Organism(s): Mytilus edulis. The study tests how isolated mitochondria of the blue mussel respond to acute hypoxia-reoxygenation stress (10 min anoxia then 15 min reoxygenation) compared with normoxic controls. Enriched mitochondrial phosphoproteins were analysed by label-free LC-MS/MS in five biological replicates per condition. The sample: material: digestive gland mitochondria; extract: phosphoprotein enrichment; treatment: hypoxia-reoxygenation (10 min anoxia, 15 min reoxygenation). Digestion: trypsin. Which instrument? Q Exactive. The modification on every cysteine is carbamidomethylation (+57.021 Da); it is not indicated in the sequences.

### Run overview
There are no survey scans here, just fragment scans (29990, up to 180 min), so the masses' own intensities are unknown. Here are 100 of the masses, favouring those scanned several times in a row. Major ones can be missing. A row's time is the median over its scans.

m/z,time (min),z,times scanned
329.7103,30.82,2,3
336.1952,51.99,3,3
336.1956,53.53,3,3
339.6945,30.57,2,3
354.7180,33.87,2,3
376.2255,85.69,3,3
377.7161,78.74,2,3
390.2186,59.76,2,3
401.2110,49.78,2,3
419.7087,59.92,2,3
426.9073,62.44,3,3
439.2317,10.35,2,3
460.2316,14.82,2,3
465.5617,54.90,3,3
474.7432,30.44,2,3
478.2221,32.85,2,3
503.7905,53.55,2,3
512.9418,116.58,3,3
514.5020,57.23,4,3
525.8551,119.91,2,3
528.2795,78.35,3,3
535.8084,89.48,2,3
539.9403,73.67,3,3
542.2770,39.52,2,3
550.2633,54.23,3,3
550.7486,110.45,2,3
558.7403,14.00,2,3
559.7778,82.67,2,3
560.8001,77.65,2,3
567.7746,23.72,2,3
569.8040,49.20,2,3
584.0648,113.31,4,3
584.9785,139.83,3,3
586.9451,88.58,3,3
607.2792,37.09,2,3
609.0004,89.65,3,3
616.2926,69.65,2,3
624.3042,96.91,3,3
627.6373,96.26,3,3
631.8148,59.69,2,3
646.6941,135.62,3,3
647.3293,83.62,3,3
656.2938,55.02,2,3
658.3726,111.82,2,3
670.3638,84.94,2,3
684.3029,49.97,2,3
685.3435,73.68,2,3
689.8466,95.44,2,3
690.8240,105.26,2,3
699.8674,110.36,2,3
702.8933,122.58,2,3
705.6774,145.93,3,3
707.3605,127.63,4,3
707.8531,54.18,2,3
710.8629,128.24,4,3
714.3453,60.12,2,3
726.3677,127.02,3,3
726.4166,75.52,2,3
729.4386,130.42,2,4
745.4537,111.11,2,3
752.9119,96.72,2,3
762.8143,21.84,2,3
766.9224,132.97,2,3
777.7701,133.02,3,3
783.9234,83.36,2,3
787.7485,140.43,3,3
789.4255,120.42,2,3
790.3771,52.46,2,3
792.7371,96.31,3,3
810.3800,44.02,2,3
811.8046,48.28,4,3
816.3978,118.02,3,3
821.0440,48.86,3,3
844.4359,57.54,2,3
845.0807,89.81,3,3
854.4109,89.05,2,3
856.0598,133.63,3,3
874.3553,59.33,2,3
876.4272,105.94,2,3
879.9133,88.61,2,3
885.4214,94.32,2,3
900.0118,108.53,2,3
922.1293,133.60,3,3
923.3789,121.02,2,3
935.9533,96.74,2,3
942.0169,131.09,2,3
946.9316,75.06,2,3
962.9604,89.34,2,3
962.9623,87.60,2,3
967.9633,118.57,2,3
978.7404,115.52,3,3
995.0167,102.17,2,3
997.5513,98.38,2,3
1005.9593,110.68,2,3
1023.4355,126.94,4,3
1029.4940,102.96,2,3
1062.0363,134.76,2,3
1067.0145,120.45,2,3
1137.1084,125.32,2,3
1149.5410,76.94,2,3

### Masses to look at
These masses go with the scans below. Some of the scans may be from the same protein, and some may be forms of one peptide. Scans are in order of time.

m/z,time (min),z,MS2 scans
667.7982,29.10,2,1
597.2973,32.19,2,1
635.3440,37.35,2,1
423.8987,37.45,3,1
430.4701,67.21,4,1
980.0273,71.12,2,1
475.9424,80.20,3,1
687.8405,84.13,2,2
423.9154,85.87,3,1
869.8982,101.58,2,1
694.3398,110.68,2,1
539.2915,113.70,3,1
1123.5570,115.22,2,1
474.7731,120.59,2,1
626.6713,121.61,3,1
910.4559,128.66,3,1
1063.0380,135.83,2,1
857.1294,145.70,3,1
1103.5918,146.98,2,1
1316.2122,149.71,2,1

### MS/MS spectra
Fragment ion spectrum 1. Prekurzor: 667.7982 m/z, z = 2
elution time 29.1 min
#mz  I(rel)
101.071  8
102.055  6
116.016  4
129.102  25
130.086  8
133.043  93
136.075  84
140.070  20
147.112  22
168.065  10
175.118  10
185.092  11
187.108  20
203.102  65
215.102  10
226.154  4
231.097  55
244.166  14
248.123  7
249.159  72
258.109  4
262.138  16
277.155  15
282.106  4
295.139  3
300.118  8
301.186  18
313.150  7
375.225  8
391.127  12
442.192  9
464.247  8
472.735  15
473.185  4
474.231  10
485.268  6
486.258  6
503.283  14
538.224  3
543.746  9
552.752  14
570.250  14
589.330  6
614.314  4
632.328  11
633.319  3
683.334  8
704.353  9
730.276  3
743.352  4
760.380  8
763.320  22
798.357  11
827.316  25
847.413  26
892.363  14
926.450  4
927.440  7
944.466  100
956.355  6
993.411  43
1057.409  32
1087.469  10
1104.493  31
Leading candidate: TECPSQEQLDK, secure
From: Acyltransferase (MEDL_33992, A0A8S3SR36)
Peak identities: y1 = 147.112 | y2 = 262.138 | y3 = 375.225 | y4 = 503.283 | y5 = 632.328 | y6 = 760.380 | y7 = 847.413 | y8 = 944.466 | y8^2 = 472.735 | y9 = 1104.493 | y9^2 = 552.752 | b2 = 231.097 | b3 = 391.127 | y1-H2O = 129.102 | y1-NH3 = 130.086 | y4-H2O = 485.268 | y4-NH3 = 486.258 | y5-H2O = 614.314 | y6-NH3 = 743.352 | y8-H2O = 926.450 | y8-NH3 = 927.440 | y9-NH3 = 1087.469 | y9-H2O^2 = 543.746 | a2 = 203.102 | int(PSQ-H2O) = 295.139 | int(PSQ) = 313.150 | int(PSQE) = 442.192 | int(PSQEQ) = 570.250 | int(PSQEQL) = 683.334 | imm Q = 101.071 | imm E = 102.055 | imm C(cam) = 133.043

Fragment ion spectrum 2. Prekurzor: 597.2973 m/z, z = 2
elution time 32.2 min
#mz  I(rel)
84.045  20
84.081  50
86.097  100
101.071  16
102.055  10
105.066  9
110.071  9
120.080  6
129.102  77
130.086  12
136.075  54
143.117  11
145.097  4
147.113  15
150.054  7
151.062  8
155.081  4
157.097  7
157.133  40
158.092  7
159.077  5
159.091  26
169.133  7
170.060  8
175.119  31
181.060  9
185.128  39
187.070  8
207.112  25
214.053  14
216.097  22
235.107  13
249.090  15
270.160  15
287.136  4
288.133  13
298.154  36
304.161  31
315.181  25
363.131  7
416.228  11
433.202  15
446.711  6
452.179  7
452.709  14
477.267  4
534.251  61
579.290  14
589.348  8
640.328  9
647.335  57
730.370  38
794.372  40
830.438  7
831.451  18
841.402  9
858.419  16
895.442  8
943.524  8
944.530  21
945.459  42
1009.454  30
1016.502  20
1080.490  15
Leading candidate: IASQM[Oxidation]ITEER, secure
From: COP9 signalosome complex subunit 4 (MEDL_24758, A0A8S3RWI4)
Peak identities: y1 = 175.119 | y2 = 304.161 | y3 = 433.202 | y4 = 534.251 | y5 = 647.335 | y6 = 794.372 | y8 = 1009.454 | y9 = 1080.490 | b2 = 185.128 | y1-NH3 = 158.092 | y2-NH3 = 287.136 | y6-CH4SO = 730.370 | y7-H2O^2 = 452.709 | y8-CH4SO = 945.459 | y9-CH4SO = 1016.502 | a2 = 157.133 | int(SQM[Oxidation]) = 363.131 | imm E-H2O = 84.045 | imm L/I = 86.097 | imm Q = 101.071 | imm E = 102.055

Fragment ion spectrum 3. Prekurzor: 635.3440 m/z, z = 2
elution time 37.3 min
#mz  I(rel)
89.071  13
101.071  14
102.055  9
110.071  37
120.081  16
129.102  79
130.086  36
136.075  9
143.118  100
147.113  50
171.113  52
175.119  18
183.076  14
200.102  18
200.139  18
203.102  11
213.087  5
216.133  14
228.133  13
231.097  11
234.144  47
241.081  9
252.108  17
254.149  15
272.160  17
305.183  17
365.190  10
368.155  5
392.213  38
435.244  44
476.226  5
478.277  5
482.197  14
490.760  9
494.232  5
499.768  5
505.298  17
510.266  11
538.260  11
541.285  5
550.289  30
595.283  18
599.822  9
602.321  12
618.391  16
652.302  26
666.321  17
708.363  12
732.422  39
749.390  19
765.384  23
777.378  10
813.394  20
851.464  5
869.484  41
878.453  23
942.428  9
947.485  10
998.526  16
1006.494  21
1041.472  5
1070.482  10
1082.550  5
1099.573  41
Leading candidate: AVTEHNLLSASK, secure
From: COP9 signalosome complex subunit 4 (MEDL_24758, A0A8S3RWI4)
Peak identities: y1 = 147.113 | y2 = 234.144 | y3 = 305.183 | y4 = 392.213 | y5 = 505.298 | y7 = 732.422 | y8 = 869.484 | y8^2 = 435.244 | y9 = 998.526 | y9^2 = 499.768 | y10 = 1099.573 | y10^2 = 550.289 | y11^2 = 599.822 | b2 = 171.113 | b3 = 272.160 | b5 = 538.260 | b6 = 652.302 | b7 = 765.384 | y1-H2O = 129.102 | y1-NH3 = 130.086 | y2-H2O = 216.133 | y8-H2O = 851.464 | y9-H2O^2 = 490.760 | y10-NH3 = 1082.550 | y10-H2O^2 = 541.285 | b3-H2O = 254.149 | b9-H2O = 947.485 | b10-NH3^2 = 510.266 | a2 = 143.118 | int(NL-CO) = 200.139 | int(TE-CO) = 203.102 | int(TE-H2O) = 213.087 | int(NL) = 228.133 | int(TE) = 231.097 | int(HN) = 252.108 | int(HNL) = 365.190 | int(TEH) = 368.155 | int(HNLL) = 478.277 | int(TEHN) = 482.197 | int(EHNL) = 494.232 | imm E = 102.055 | imm H = 110.071

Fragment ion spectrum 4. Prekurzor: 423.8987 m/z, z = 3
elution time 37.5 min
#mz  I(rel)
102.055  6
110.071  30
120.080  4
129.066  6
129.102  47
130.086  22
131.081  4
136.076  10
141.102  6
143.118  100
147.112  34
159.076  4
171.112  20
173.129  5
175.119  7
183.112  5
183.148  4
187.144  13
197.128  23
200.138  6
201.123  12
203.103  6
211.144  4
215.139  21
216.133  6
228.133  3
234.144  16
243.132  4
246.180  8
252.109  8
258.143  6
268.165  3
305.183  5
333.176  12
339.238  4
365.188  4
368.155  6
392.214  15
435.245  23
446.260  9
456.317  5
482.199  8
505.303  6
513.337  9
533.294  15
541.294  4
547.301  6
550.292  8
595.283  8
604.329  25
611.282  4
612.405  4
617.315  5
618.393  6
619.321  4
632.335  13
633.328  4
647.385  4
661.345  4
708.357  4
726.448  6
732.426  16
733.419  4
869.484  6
Same neutral mass as scan 3, in a different charge state and at about the same time. Recurring here: scan 3's y2, y3, y4, y5, y7, y8, y8^2 and y10^2.
Leading candidate: AVTEHNLLSASK, secure
From: COP9 signalosome complex subunit 4 (MEDL_24758, A0A8S3RWI4)
Peak identities: y1 = 147.112 | y2 = 234.144 | y3 = 305.183 | y4 = 392.214 | y5 = 505.303 | y7 = 732.426 | y8 = 869.484 | y8^2 = 435.245 | y10^2 = 550.292 | b2 = 171.112 | y1-H2O = 129.102 | y1-NH3 = 130.086 | y2-H2O = 216.133 | y10-H2O^2 = 541.294 | a2 = 143.118 | int(SA-CO) = 131.081 | int(SA) = 159.076 | int(VT-CO) = 173.129 | int(VT-H2O) = 183.112 | int(NL-CO) = 200.138 | int(VT) = 201.123 | int(NL) = 228.133 | int(HN) = 252.109 | int(TEH) = 368.155 | int(TEHN) = 482.199 | imm E = 102.055 | imm H = 110.071

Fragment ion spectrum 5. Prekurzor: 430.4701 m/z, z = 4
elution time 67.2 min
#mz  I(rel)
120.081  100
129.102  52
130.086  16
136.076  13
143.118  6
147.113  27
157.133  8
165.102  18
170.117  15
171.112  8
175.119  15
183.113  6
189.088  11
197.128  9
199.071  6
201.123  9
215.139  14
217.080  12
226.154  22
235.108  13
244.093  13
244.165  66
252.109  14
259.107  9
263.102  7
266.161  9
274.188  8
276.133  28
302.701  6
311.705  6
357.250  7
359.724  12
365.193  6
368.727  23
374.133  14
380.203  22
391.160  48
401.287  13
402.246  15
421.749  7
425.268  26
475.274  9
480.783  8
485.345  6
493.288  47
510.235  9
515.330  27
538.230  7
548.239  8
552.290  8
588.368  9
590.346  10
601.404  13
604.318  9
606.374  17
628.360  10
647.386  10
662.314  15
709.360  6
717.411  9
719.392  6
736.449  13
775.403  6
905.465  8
Leading candidate: FQDFDSELGGHKIPK selected as M+1, secure
From: CYP20A (MEDL_27626, A0A8S3RXN7)
Peak identities: y1 = 147.113 | y2 = 244.165 | y3 = 357.250 | y4 = 485.345 | y5^2 = 311.705 | y7 = 736.449 | y7^2 = 368.727 | y8^2 = 425.268 | b2 = 276.133 | b3 = 391.160 | b4 = 538.230 | y1-H2O = 129.102 | y1-NH3 = 130.086 | y2-H2O = 226.154 | y9-H2O^2 = 480.783 | b2-NH3 = 259.107 | b3-NH3 = 374.133 | a4 = 510.235 | int(GGH) = 252.109 | int(LGGH) = 365.193 | int(GGHK) = 380.203 | imm F = 120.081

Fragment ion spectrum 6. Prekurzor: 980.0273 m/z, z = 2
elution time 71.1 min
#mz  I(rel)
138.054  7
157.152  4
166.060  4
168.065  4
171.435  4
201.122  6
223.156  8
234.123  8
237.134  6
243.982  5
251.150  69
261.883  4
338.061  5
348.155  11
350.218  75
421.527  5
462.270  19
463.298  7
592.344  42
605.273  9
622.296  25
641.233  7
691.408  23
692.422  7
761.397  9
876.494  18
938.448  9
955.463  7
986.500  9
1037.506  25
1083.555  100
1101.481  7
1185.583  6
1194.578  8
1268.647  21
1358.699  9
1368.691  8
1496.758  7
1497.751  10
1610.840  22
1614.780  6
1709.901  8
Leading candidate: LHVIEVGQPPQGNQPFAK, secure
From: Clathrin heavy chain (MEDL_5852, A0A8S3Q3R5)
Peak identities: y4 = 462.270 | y7 = 761.397 | y9 = 986.500 | y10 = 1083.555 | y12 = 1268.647 | y14 = 1496.758 | b2 = 251.150 | b3 = 350.218 | b4 = 463.298 | b5 = 592.344 | b6 = 691.408 | b8 = 876.494 | y2-NH3 = 201.122 | y11-NH3 = 1194.578 | a2 = 223.156 | int(HV) = 237.134 | int(PPQGNQ) = 622.296 | y14 isotope = 1497.751

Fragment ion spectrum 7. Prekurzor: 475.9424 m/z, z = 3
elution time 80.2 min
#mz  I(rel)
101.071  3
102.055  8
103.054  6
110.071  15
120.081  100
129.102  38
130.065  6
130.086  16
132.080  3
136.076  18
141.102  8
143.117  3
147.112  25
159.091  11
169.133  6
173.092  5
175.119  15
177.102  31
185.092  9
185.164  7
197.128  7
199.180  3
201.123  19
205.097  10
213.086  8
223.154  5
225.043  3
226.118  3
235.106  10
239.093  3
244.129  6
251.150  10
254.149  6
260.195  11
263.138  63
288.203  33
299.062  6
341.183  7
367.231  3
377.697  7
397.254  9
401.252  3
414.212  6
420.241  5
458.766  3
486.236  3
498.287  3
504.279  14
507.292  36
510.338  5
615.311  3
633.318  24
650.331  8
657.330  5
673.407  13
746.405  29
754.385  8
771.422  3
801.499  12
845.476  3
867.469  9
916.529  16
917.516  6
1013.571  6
Leading candidate: EGLIPDKYIHIK, secure
From: SRGAP (MEDL_34433, A0A8S3SLG4)
Peak identities: y1 = 147.112 | y2 = 260.195 | y3 = 397.254 | y4 = 510.338 | y5 = 673.407 | y6 = 801.499 | y6^2 = 401.252 | y7 = 916.529 | y7^2 = 458.766 | y8 = 1013.571 | y8^2 = 507.292 | y1-H2O = 129.102 | y1-NH3 = 130.086 | y8-H2O^2 = 498.287 | a1 = 102.055 | int(PDK) = 341.183 | int(YIH) = 414.212 | int(PDKYIH) = 754.385 | imm H = 110.071 | imm Y = 136.076

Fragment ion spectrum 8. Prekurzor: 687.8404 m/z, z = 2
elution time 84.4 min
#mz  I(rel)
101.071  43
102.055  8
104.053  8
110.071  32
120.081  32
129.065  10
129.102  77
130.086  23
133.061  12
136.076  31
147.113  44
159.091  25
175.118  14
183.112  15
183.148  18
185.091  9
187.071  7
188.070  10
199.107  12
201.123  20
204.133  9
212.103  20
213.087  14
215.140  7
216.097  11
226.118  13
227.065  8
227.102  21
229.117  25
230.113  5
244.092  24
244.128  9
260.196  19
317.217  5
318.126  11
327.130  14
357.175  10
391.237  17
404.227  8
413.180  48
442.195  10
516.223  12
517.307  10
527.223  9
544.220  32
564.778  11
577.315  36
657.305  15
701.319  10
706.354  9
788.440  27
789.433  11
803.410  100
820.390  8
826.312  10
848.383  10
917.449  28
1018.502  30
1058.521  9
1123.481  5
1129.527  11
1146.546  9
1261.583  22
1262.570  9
Leading candidate: IDQTNPEWMIK, secure
From: COP9 signalosome complex subunit 4 (MEDL_24758, A0A8S3RWI4)
Peak identities: y1 = 147.113 | y2 = 260.196 | y3 = 391.237 | y4 = 577.315 | y5 = 706.354 | y6 = 803.410 | y7 = 917.449 | y8 = 1018.502 | y9 = 1146.546 | y10 = 1261.583 | b2 = 229.117 | b3 = 357.175 | y1-H2O = 129.102 | y1-NH3 = 130.086 | y9-NH3 = 1129.527 | y9-H2O^2 = 564.778 | a2 = 201.123 | int(PEW) = 413.180 | int(TNPE) = 442.195 | int(NPEW) = 527.223 | int(PEWM) = 544.220 | int(PEWMI) = 657.305 | imm Q = 101.071 | imm E = 102.055 | imm M = 104.053 | imm W = 159.091

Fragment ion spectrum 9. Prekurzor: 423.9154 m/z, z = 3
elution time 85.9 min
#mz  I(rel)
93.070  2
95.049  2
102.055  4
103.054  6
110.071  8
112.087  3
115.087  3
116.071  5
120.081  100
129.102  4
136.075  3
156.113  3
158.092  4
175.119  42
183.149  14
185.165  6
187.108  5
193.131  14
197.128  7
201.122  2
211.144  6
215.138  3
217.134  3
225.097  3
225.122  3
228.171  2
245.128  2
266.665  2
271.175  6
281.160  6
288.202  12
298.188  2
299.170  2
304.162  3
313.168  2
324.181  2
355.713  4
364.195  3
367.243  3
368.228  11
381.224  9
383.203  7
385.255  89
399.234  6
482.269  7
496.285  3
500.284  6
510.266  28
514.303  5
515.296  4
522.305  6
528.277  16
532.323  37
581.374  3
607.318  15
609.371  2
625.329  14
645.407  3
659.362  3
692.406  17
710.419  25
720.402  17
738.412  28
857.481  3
Leading candidate: ELREPLFPLR, secure
From: SRGAP (MEDL_34433, A0A8S3SLG4)
Peak identities: y1 = 175.119 | y2 = 288.202 | y3 = 385.255 | y3^2 = 193.131 | y4 = 532.323 | y4^2 = 266.665 | y5 = 645.407 | y8^2 = 514.303 | b3 = 399.234 | b4 = 528.277 | b5 = 625.329 | b5^2 = 313.168 | b6 = 738.412 | y1-NH3 = 158.092 | y2-NH3 = 271.175 | y3-H2O = 367.243 | y3-NH3 = 368.228 | y4-NH3 = 515.296 | b2-H2O = 225.122 | b3-H2O = 381.224 | b4-H2O = 510.266 | b5-H2O = 607.318 | b5-H2O^2 = 304.162 | b6-H2O = 720.402 | a1 = 102.055 | a2 = 215.138 | a4 = 500.284 | a6 = 710.419 | int(PL-CO) = 183.149 | int(PL) = 211.144 | int(FP-CO) = 217.134 | int(FP) = 245.128 | int(REP) = 383.203 | int(LREP) = 496.285 | imm R-NH3 = 112.087 | imm F = 120.081

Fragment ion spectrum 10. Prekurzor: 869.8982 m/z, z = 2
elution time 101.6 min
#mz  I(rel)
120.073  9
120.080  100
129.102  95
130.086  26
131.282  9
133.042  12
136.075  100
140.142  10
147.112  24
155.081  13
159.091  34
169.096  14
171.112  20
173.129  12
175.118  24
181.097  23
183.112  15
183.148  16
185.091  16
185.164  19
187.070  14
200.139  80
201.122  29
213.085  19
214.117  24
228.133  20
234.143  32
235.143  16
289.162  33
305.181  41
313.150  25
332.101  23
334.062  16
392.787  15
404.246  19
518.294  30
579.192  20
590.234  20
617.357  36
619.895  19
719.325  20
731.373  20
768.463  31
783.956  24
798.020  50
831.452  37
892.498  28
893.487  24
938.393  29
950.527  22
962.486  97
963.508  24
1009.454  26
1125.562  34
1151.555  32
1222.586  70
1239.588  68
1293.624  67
Leading candidate: ADDPTNYMDVVNVASK, secure
From: Clathrin heavy chain (MEDL_5852, A0A8S3Q3R5)
Peak identities: y1 = 147.112 | y2 = 234.143 | y3 = 305.181 | y4 = 404.246 | y5 = 518.294 | y6 = 617.357 | y8 = 831.452 | y9 = 962.486 | y10 = 1125.562 | y11 = 1239.588 | b2 = 187.070 | y1-H2O = 129.102 | y1-NH3 = 130.086 | y11-NH3 = 1222.586 | int(PTN) = 313.150 | imm Y = 136.075

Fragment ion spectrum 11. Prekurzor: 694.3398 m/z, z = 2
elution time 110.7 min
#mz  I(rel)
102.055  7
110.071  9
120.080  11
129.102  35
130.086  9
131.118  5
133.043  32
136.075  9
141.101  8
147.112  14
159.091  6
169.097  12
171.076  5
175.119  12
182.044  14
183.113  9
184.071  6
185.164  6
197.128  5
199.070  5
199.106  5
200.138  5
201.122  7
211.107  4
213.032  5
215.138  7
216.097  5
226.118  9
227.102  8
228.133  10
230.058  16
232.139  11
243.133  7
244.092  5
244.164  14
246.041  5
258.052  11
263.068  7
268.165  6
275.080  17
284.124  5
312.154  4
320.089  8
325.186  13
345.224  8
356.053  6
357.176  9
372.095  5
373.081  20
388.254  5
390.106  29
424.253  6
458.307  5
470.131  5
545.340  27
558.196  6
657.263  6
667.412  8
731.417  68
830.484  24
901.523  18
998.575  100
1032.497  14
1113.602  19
Leading candidate: CNDPAVWSLLGR, probable
From: Clathrin heavy chain (MEDL_5852, A0A8S3Q3R5)
Peak identities: y1 = 175.119 | y2 = 232.139 | y3 = 345.224 | y4 = 458.307 | y5 = 545.340 | y6 = 731.417 | y7 = 830.484 | y8 = 901.523 | y9 = 998.575 | y10 = 1113.602 | b2 = 275.080 | b3 = 390.106 | b5 = 558.196 | b6 = 657.263 | b2-NH3 = 258.052 | b3-H2O = 372.095 | b3-NH3 = 373.081 | b4-NH3 = 470.131 | a1 = 133.043 | int(PA-CO) = 141.101 | int(PA) = 169.097 | int(SL-H2O) = 183.113 | int(SL) = 201.122 | int(PAV) = 268.165 | int(DPA) = 284.124 | imm W = 159.091

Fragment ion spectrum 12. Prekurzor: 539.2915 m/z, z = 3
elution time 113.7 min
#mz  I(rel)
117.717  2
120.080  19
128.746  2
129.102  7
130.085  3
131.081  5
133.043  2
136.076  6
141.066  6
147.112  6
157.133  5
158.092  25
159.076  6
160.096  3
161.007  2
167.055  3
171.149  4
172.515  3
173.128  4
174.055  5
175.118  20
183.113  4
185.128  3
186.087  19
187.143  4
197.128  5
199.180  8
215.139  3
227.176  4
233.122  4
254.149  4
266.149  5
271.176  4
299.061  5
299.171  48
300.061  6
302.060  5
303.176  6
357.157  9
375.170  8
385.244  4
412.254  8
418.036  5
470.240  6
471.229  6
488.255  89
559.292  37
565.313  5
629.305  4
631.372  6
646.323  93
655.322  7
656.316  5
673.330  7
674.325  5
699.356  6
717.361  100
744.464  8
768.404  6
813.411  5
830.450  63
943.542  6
Leading candidate: NALICTILASAGQQR, secure
From: COP9 signalosome complex subunit 4 (MEDL_24758, A0A8S3RWI4)
Peak identities: y1 = 175.118 | y2 = 303.176 | y4 = 488.255 | y5 = 559.292 | y6 = 646.323 | y7 = 717.361 | y8 = 830.450 | b2 = 186.087 | b3 = 299.171 | b4 = 412.254 | b6 = 673.330 | y4-NH3 = 471.229 | y6-NH3 = 629.305 | y7-H2O = 699.356 | y8-NH3 = 813.411 | b6-H2O = 655.322 | b7-H2O = 768.404 | a2 = 158.092 | a3 = 271.176 | int(AS-CO) = 131.081 | int(AS-H2O) = 141.066 | int(AL-CO) = 157.133 | int(AS) = 159.076 | int(AL) = 185.128 | int(TI-CO) = 187.143 | int(TI-H2O) = 197.128 | int(LI-CO) = 199.180 | int(TI) = 215.139 | int(LI) = 227.176 | int(ICT-H2O) = 357.157 | int(ICT) = 375.170 | int(ILAS) = 385.244 | imm C(cam) = 133.043

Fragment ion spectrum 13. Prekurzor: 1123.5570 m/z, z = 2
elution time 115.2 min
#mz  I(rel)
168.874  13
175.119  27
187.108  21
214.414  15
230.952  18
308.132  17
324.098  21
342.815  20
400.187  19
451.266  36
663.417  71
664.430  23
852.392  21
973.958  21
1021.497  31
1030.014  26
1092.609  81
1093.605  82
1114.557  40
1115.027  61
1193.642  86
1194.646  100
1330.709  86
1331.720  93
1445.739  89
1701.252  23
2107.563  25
Leading candidate: SVLGNDDVDHTSINDLVYLR selected as M+1, favoured or SVLGN[Deamidated]DDVDHTSINDLVYLR, outside chance
From: CYP20A (MEDL_27626, A0A8S3RXN7)
Peak identities (best match): y1 = 175.119 | y3 = 451.266 | y5 = 663.417 | y9 = 1092.609 | y10 = 1193.642 | y11 = 1330.709 | y12 = 1445.739 | y18^2 = 1030.014 | b2 = 187.108 | y18-NH3^2 = 1021.497 | y9 isotope = 1093.605 | y10 isotope = 1194.646 | y11 isotope = 1331.720

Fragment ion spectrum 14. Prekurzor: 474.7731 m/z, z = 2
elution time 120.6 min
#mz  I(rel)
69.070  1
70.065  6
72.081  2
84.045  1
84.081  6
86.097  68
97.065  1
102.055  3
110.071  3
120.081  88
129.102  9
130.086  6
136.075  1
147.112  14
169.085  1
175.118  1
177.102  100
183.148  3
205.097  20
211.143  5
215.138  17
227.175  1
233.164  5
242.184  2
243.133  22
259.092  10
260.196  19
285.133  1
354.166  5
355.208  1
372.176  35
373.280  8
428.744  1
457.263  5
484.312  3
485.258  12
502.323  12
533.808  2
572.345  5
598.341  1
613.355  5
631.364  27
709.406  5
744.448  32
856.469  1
Leading candidate: GFLEEILK, secure
From: COP9 signalosome complex subunit 4 (MEDL_24758, A0A8S3RWI4)
Peak identities: y1 = 147.112 | y2 = 260.196 | y3 = 373.280 | y4 = 502.323 | y5 = 631.364 | y6 = 744.448 | b2 = 205.097 | y1-H2O = 129.102 | y1-NH3 = 130.086 | y2-H2O = 242.184 | y4-H2O = 484.312 | y5-H2O = 613.355 | a2 = 177.102 | int(LE-CO) = 215.138 | int(IL) = 227.175 | int(LE) = 243.133 | int(EE) = 259.092 | int(LEE-H2O) = 354.166 | int(LEE) = 372.176 | int(LEEI) = 485.258 | imm E-H2O = 84.045 | imm K-NH3 = 84.081 | imm L/I = 86.097 | imm E = 102.055 | imm F = 120.081

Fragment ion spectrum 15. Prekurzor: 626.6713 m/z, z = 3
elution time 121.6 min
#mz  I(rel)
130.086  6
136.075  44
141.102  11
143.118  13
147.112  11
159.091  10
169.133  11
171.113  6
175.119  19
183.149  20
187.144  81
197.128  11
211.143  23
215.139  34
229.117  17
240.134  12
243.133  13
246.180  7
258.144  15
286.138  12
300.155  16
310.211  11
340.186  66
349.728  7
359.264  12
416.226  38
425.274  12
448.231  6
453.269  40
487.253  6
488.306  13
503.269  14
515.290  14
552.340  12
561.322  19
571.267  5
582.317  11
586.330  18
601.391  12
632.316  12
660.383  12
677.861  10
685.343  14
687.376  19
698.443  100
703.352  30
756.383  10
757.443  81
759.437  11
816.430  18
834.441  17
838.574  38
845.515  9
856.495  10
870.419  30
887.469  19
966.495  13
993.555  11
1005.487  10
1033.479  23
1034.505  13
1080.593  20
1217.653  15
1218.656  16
Leading candidate: IWTHFANYFPLEIVK, secure
From: Acyltransferase (MEDL_33992, A0A8S3SR36)
Peak identities: y1 = 147.112 | y2 = 246.180 | y3 = 359.264 | y4 = 488.306 | y5 = 601.391 | y6 = 698.443 | y6^2 = 349.728 | y7 = 845.515 | b5 = 685.343 | b6 = 756.383 | b7 = 870.419 | b8 = 1033.479 | y1-NH3 = 130.086 | a8 = 1005.487 | int(PLE) = 340.186 | int(PLEI) = 453.269 | int(FPLE) = 487.253 | int(PLEIV) = 552.340 | imm Y = 136.075 | imm W = 159.091

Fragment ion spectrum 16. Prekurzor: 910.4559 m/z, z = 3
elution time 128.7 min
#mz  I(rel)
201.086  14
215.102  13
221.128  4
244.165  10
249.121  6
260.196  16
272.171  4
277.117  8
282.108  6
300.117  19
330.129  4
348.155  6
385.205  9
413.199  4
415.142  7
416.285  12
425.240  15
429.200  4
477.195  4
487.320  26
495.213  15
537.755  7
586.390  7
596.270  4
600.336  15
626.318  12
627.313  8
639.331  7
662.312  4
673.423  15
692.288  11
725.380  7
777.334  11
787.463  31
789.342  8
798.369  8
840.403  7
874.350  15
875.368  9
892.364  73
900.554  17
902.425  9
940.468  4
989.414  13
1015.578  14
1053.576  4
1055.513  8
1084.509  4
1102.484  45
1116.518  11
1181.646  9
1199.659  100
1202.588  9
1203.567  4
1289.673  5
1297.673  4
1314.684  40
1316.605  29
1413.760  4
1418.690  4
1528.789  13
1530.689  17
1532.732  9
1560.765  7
Leading candidate: AEFEKGDDPLVDVDPSDINSVAGVLK, secure
From: SRGAP (MEDL_34433, A0A8S3SLG4)
Peak identities: y2 = 260.196 | y4 = 416.285 | y5 = 487.320 | y5^2 = 244.165 | y6 = 586.390 | y7 = 673.423 | y8 = 787.463 | y9 = 900.554 | y10 = 1015.578 | y12 = 1199.659 | y12^2 = 600.336 | y13 = 1314.684 | y14 = 1413.760 | y15 = 1528.789 | b2 = 201.086 | b3 = 348.155 | b4 = 477.195 | b6 = 662.312 | b7 = 777.334 | b8 = 892.364 | b9 = 989.414 | b9^2 = 495.213 | b12 = 1316.605 | b14 = 1530.689 | y12-H2O = 1181.646 | b8-H2O = 874.350 | int(VD) = 215.102 | int(EF-CO) = 249.121 | int(EF) = 277.117 | int(DPS-H2O) = 282.108 | int(DPS) = 300.117 | int(DVD) = 330.129 | int(PSDI) = 413.199 | int(DPSD) = 415.142 | int(DPLV) = 425.240 | int(VDVD) = 429.200 | int(PLVDVD) = 639.331

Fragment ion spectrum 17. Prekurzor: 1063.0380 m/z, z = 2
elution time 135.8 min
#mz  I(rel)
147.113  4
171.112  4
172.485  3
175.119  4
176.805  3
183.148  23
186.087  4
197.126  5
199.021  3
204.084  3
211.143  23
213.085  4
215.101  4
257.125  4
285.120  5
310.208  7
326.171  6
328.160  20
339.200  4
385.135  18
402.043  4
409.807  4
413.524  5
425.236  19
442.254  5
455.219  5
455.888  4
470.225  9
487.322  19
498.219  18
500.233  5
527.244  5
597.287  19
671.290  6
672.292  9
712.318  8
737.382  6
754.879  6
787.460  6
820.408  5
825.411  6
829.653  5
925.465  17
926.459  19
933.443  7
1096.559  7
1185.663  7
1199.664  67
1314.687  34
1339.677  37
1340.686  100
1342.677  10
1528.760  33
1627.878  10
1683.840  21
Compared with scan 16, the neutral mass is about 604.28 Da lighter. Recurring here: scan 16's y5, y8, y12, y13 and y15. Shifted by that mass: that scan's b9 to 385.135 (b4 here), b12 to 712.318 (b7 here).
Leading candidate: GDDPLVDVDPSDINSVAGVLK, probable
From: SRGAP (MEDL_34433, A0A8S3SLG4)
Peak identities: y1 = 147.113 | y5 = 487.322 | y8 = 787.460 | y12 = 1199.664 | y13 = 1314.687 | y15 = 1528.760 | b4 = 385.135 | b5 = 498.219 | b6 = 597.287 | b7 = 712.318 | a5 = 470.225 | int(DPL) = 326.171 | int(DPLV) = 425.236 | int(PSDIN) = 527.244

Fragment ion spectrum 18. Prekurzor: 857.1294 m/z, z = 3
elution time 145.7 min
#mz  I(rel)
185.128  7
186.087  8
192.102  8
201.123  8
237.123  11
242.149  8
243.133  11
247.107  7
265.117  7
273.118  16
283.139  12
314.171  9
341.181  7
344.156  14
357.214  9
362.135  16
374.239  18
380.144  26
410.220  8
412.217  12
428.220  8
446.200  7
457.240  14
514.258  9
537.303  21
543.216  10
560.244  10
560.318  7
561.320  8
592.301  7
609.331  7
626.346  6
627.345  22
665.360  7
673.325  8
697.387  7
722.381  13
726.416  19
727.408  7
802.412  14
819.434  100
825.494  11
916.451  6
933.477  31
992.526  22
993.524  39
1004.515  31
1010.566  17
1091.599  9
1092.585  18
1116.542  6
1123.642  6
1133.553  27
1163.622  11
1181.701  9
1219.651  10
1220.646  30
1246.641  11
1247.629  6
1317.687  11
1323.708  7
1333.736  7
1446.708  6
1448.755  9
Leading candidate: SGQALGLVVGGALEALEANPGQYNLK, secure
From: Acyltransferase (MEDL_33992, A0A8S3SR36)
Peak identities: y3 = 374.239 | y4 = 537.303 | y5 = 665.360 | y6 = 722.381 | y7 = 819.434 | y7^2 = 410.220 | y8 = 933.477 | y9 = 1004.515 | y10 = 1133.553 | y11 = 1246.641 | y12 = 1317.687 | y13 = 1446.708 | b3 = 273.118 | b4 = 344.156 | b5 = 457.240 | b6 = 514.258 | b7 = 627.345 | b8 = 726.416 | b12 = 1010.566 | b13 = 1123.642 | b15 = 1323.708 | y3-NH3 = 357.214 | y7-NH3 = 802.412 | y8-NH3 = 916.451 | y10-NH3 = 1116.542 | b7-H2O = 609.331 | b12-NH3 = 993.524 | int(AL) = 185.128 | int(GQ) = 186.087 | int(ALG) = 242.149 | int(LE) = 243.133 | int(ANP) = 283.139 | int(ALE) = 314.171 | int(PGQY) = 446.200 | int(PGQYN) = 560.244 | int(PGQYNL) = 673.325

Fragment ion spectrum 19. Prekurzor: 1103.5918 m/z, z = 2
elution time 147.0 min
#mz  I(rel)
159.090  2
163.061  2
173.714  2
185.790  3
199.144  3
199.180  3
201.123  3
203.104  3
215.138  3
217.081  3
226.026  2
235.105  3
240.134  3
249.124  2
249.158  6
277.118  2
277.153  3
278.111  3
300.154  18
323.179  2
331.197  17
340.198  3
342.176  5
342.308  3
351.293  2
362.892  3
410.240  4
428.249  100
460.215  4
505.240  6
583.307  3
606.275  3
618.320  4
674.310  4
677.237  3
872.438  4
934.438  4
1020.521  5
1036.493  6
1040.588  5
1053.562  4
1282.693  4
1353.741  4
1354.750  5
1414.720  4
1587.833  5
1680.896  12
Leading candidate: LYNNISFAELGSLLEIPPSK selected as M+1, probable
From: COP9 signalosome complex subunit 4 (MEDL_24758, A0A8S3RWI4)
Peak identities: y3 = 331.197 | y4 = 428.249 | y10 = 1040.588 | y12 = 1282.693 | y13 = 1353.741 | y15 = 1587.833 | b2 = 277.153 | b4 = 505.240 | b5 = 618.320 | y4-H2O = 410.240 | a2 = 249.158 | int(IS) = 201.123 | int(SF) = 235.105 | int(YN) = 278.111 | int(ELG) = 300.154 | int(NNI) = 342.176 | y13 isotope = 1354.750

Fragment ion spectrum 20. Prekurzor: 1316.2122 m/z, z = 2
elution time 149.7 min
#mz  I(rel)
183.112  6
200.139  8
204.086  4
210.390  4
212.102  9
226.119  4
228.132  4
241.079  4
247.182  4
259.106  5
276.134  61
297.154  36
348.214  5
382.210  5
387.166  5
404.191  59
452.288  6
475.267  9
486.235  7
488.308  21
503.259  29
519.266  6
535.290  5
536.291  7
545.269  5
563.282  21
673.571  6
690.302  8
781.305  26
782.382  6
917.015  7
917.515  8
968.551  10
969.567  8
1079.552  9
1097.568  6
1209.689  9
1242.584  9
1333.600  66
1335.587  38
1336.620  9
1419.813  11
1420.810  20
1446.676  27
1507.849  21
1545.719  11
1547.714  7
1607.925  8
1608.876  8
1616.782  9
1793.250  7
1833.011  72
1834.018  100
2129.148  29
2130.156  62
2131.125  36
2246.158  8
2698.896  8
Leading candidate: FQQVPAQPGATSPLLQYFGILLDK, probable
From: Clathrin heavy chain (MEDL_5852, A0A8S3Q3R5)
Peak identities: y4 = 488.308 | y8 = 968.551 | y10 = 1209.689 | y12 = 1419.813 | y14 = 1607.925 | y17 = 1833.011 | y17^2 = 917.015 | y20 = 2129.148 | b2 = 276.134 | b3 = 404.191 | b4 = 503.259 | b2-NH3 = 259.106 | b3-NH3 = 387.166 | b4-NH3 = 486.235 | b7-NH3 = 782.382 | a4 = 475.267 | int(PGA) = 226.119 | int(PAQ) = 297.154 | int(PLLQ) = 452.288 | y17^2 isotope = 917.515 | y17 isotope = 1834.018 | y20 isotope = 2130.156

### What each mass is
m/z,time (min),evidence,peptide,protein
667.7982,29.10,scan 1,TECPSQEQLDK,Acyltransferase (A0A8S3SR36)
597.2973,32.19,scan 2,IASQM[Oxidation]ITEER,COP9 signalosome complex subunit 4 (A0A8S3RWI4)
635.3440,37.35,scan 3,AVTEHNLLSASK,COP9 signalosome complex subunit 4 (A0A8S3RWI4)
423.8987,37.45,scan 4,AVTEHNLLSASK,COP9 signalosome complex subunit 4 (A0A8S3RWI4)
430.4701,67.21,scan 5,FQDFDSELGGHKIPK selected as M+1,CYP20A (A0A8S3RXN7)
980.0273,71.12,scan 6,LHVIEVGQPPQGNQPFAK,Clathrin heavy chain (A0A8S3Q3R5)
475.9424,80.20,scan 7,EGLIPDKYIHIK,SRGAP (A0A8S3SLG4)
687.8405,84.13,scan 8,IDQTNPEWMIK,COP9 signalosome complex subunit 4 (A0A8S3RWI4)
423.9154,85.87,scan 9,ELREPLFPLR,SRGAP (A0A8S3SLG4)
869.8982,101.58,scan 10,ADDPTNYMDVVNVASK,Clathrin heavy chain (A0A8S3Q3R5)
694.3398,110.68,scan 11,CNDPAVWSLLGR,Clathrin heavy chain (A0A8S3Q3R5)
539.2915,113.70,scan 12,NALICTILASAGQQR,COP9 signalosome complex subunit 4 (A0A8S3RWI4)
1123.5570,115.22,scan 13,SVLGNDDVDHTSINDLVYLR selected as M+1 (uncertain),CYP20A (A0A8S3RXN7)
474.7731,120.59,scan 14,GFLEEILK,COP9 signalosome complex subunit 4 (A0A8S3RWI4)
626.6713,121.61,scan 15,IWTHFANYFPLEIVK,Acyltransferase (A0A8S3SR36)
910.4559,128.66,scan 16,AEFEKGDDPLVDVDPSDINSVAGVLK,SRGAP (A0A8S3SLG4)
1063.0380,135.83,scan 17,GDDPLVDVDPSDINSVAGVLK,SRGAP (A0A8S3SLG4)
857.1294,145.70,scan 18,SGQALGLVVGGALEALEANPGQYNLK,Acyltransferase (A0A8S3SR36)
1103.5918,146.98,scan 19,LYNNISFAELGSLLEIPPSK selected as M+1,COP9 signalosome complex subunit 4 (A0A8S3RWI4)
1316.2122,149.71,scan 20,FQQVPAQPGATSPLLQYFGILLDK,Clathrin heavy chain (A0A8S3Q3R5)

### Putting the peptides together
- Scans 1, 15 and 18: 3 peptides of Acyltransferase (MEDL_33992, A0A8S3SR36). These scans cover residues 122-136, 220-245 and 336-346 of its 378 residues.
- Scans 2, 3, 4, 8, 12, 14 and 19: 6 peptides of COP9 signalosome complex subunit 4 (MEDL_24758, A0A8S3RWI4). These scans cover residues 541-548, 741-755, 816-847, 851-860 and 901-911 of its 920 residues.
- Scans 5 and 13: 2 peptides of CYP20A (MEDL_27626, A0A8S3RXN7). These scans cover residues 311-330 and 349-363 of its 468 residues.
- Scans 6, 10, 11 and 20: 4 peptides of Clathrin heavy chain (MEDL_5852, A0A8S3Q3R5). These scans cover residues 234-251, 407-430, 1133-1144 and 1162-1177 of its 1706 residues.
- Scans 7, 9, 16 and 17: 4 peptides of SRGAP (MEDL_34433, A0A8S3SLG4). These scans cover residues 140-165, 170-179 and 364-375 of its 744 residues.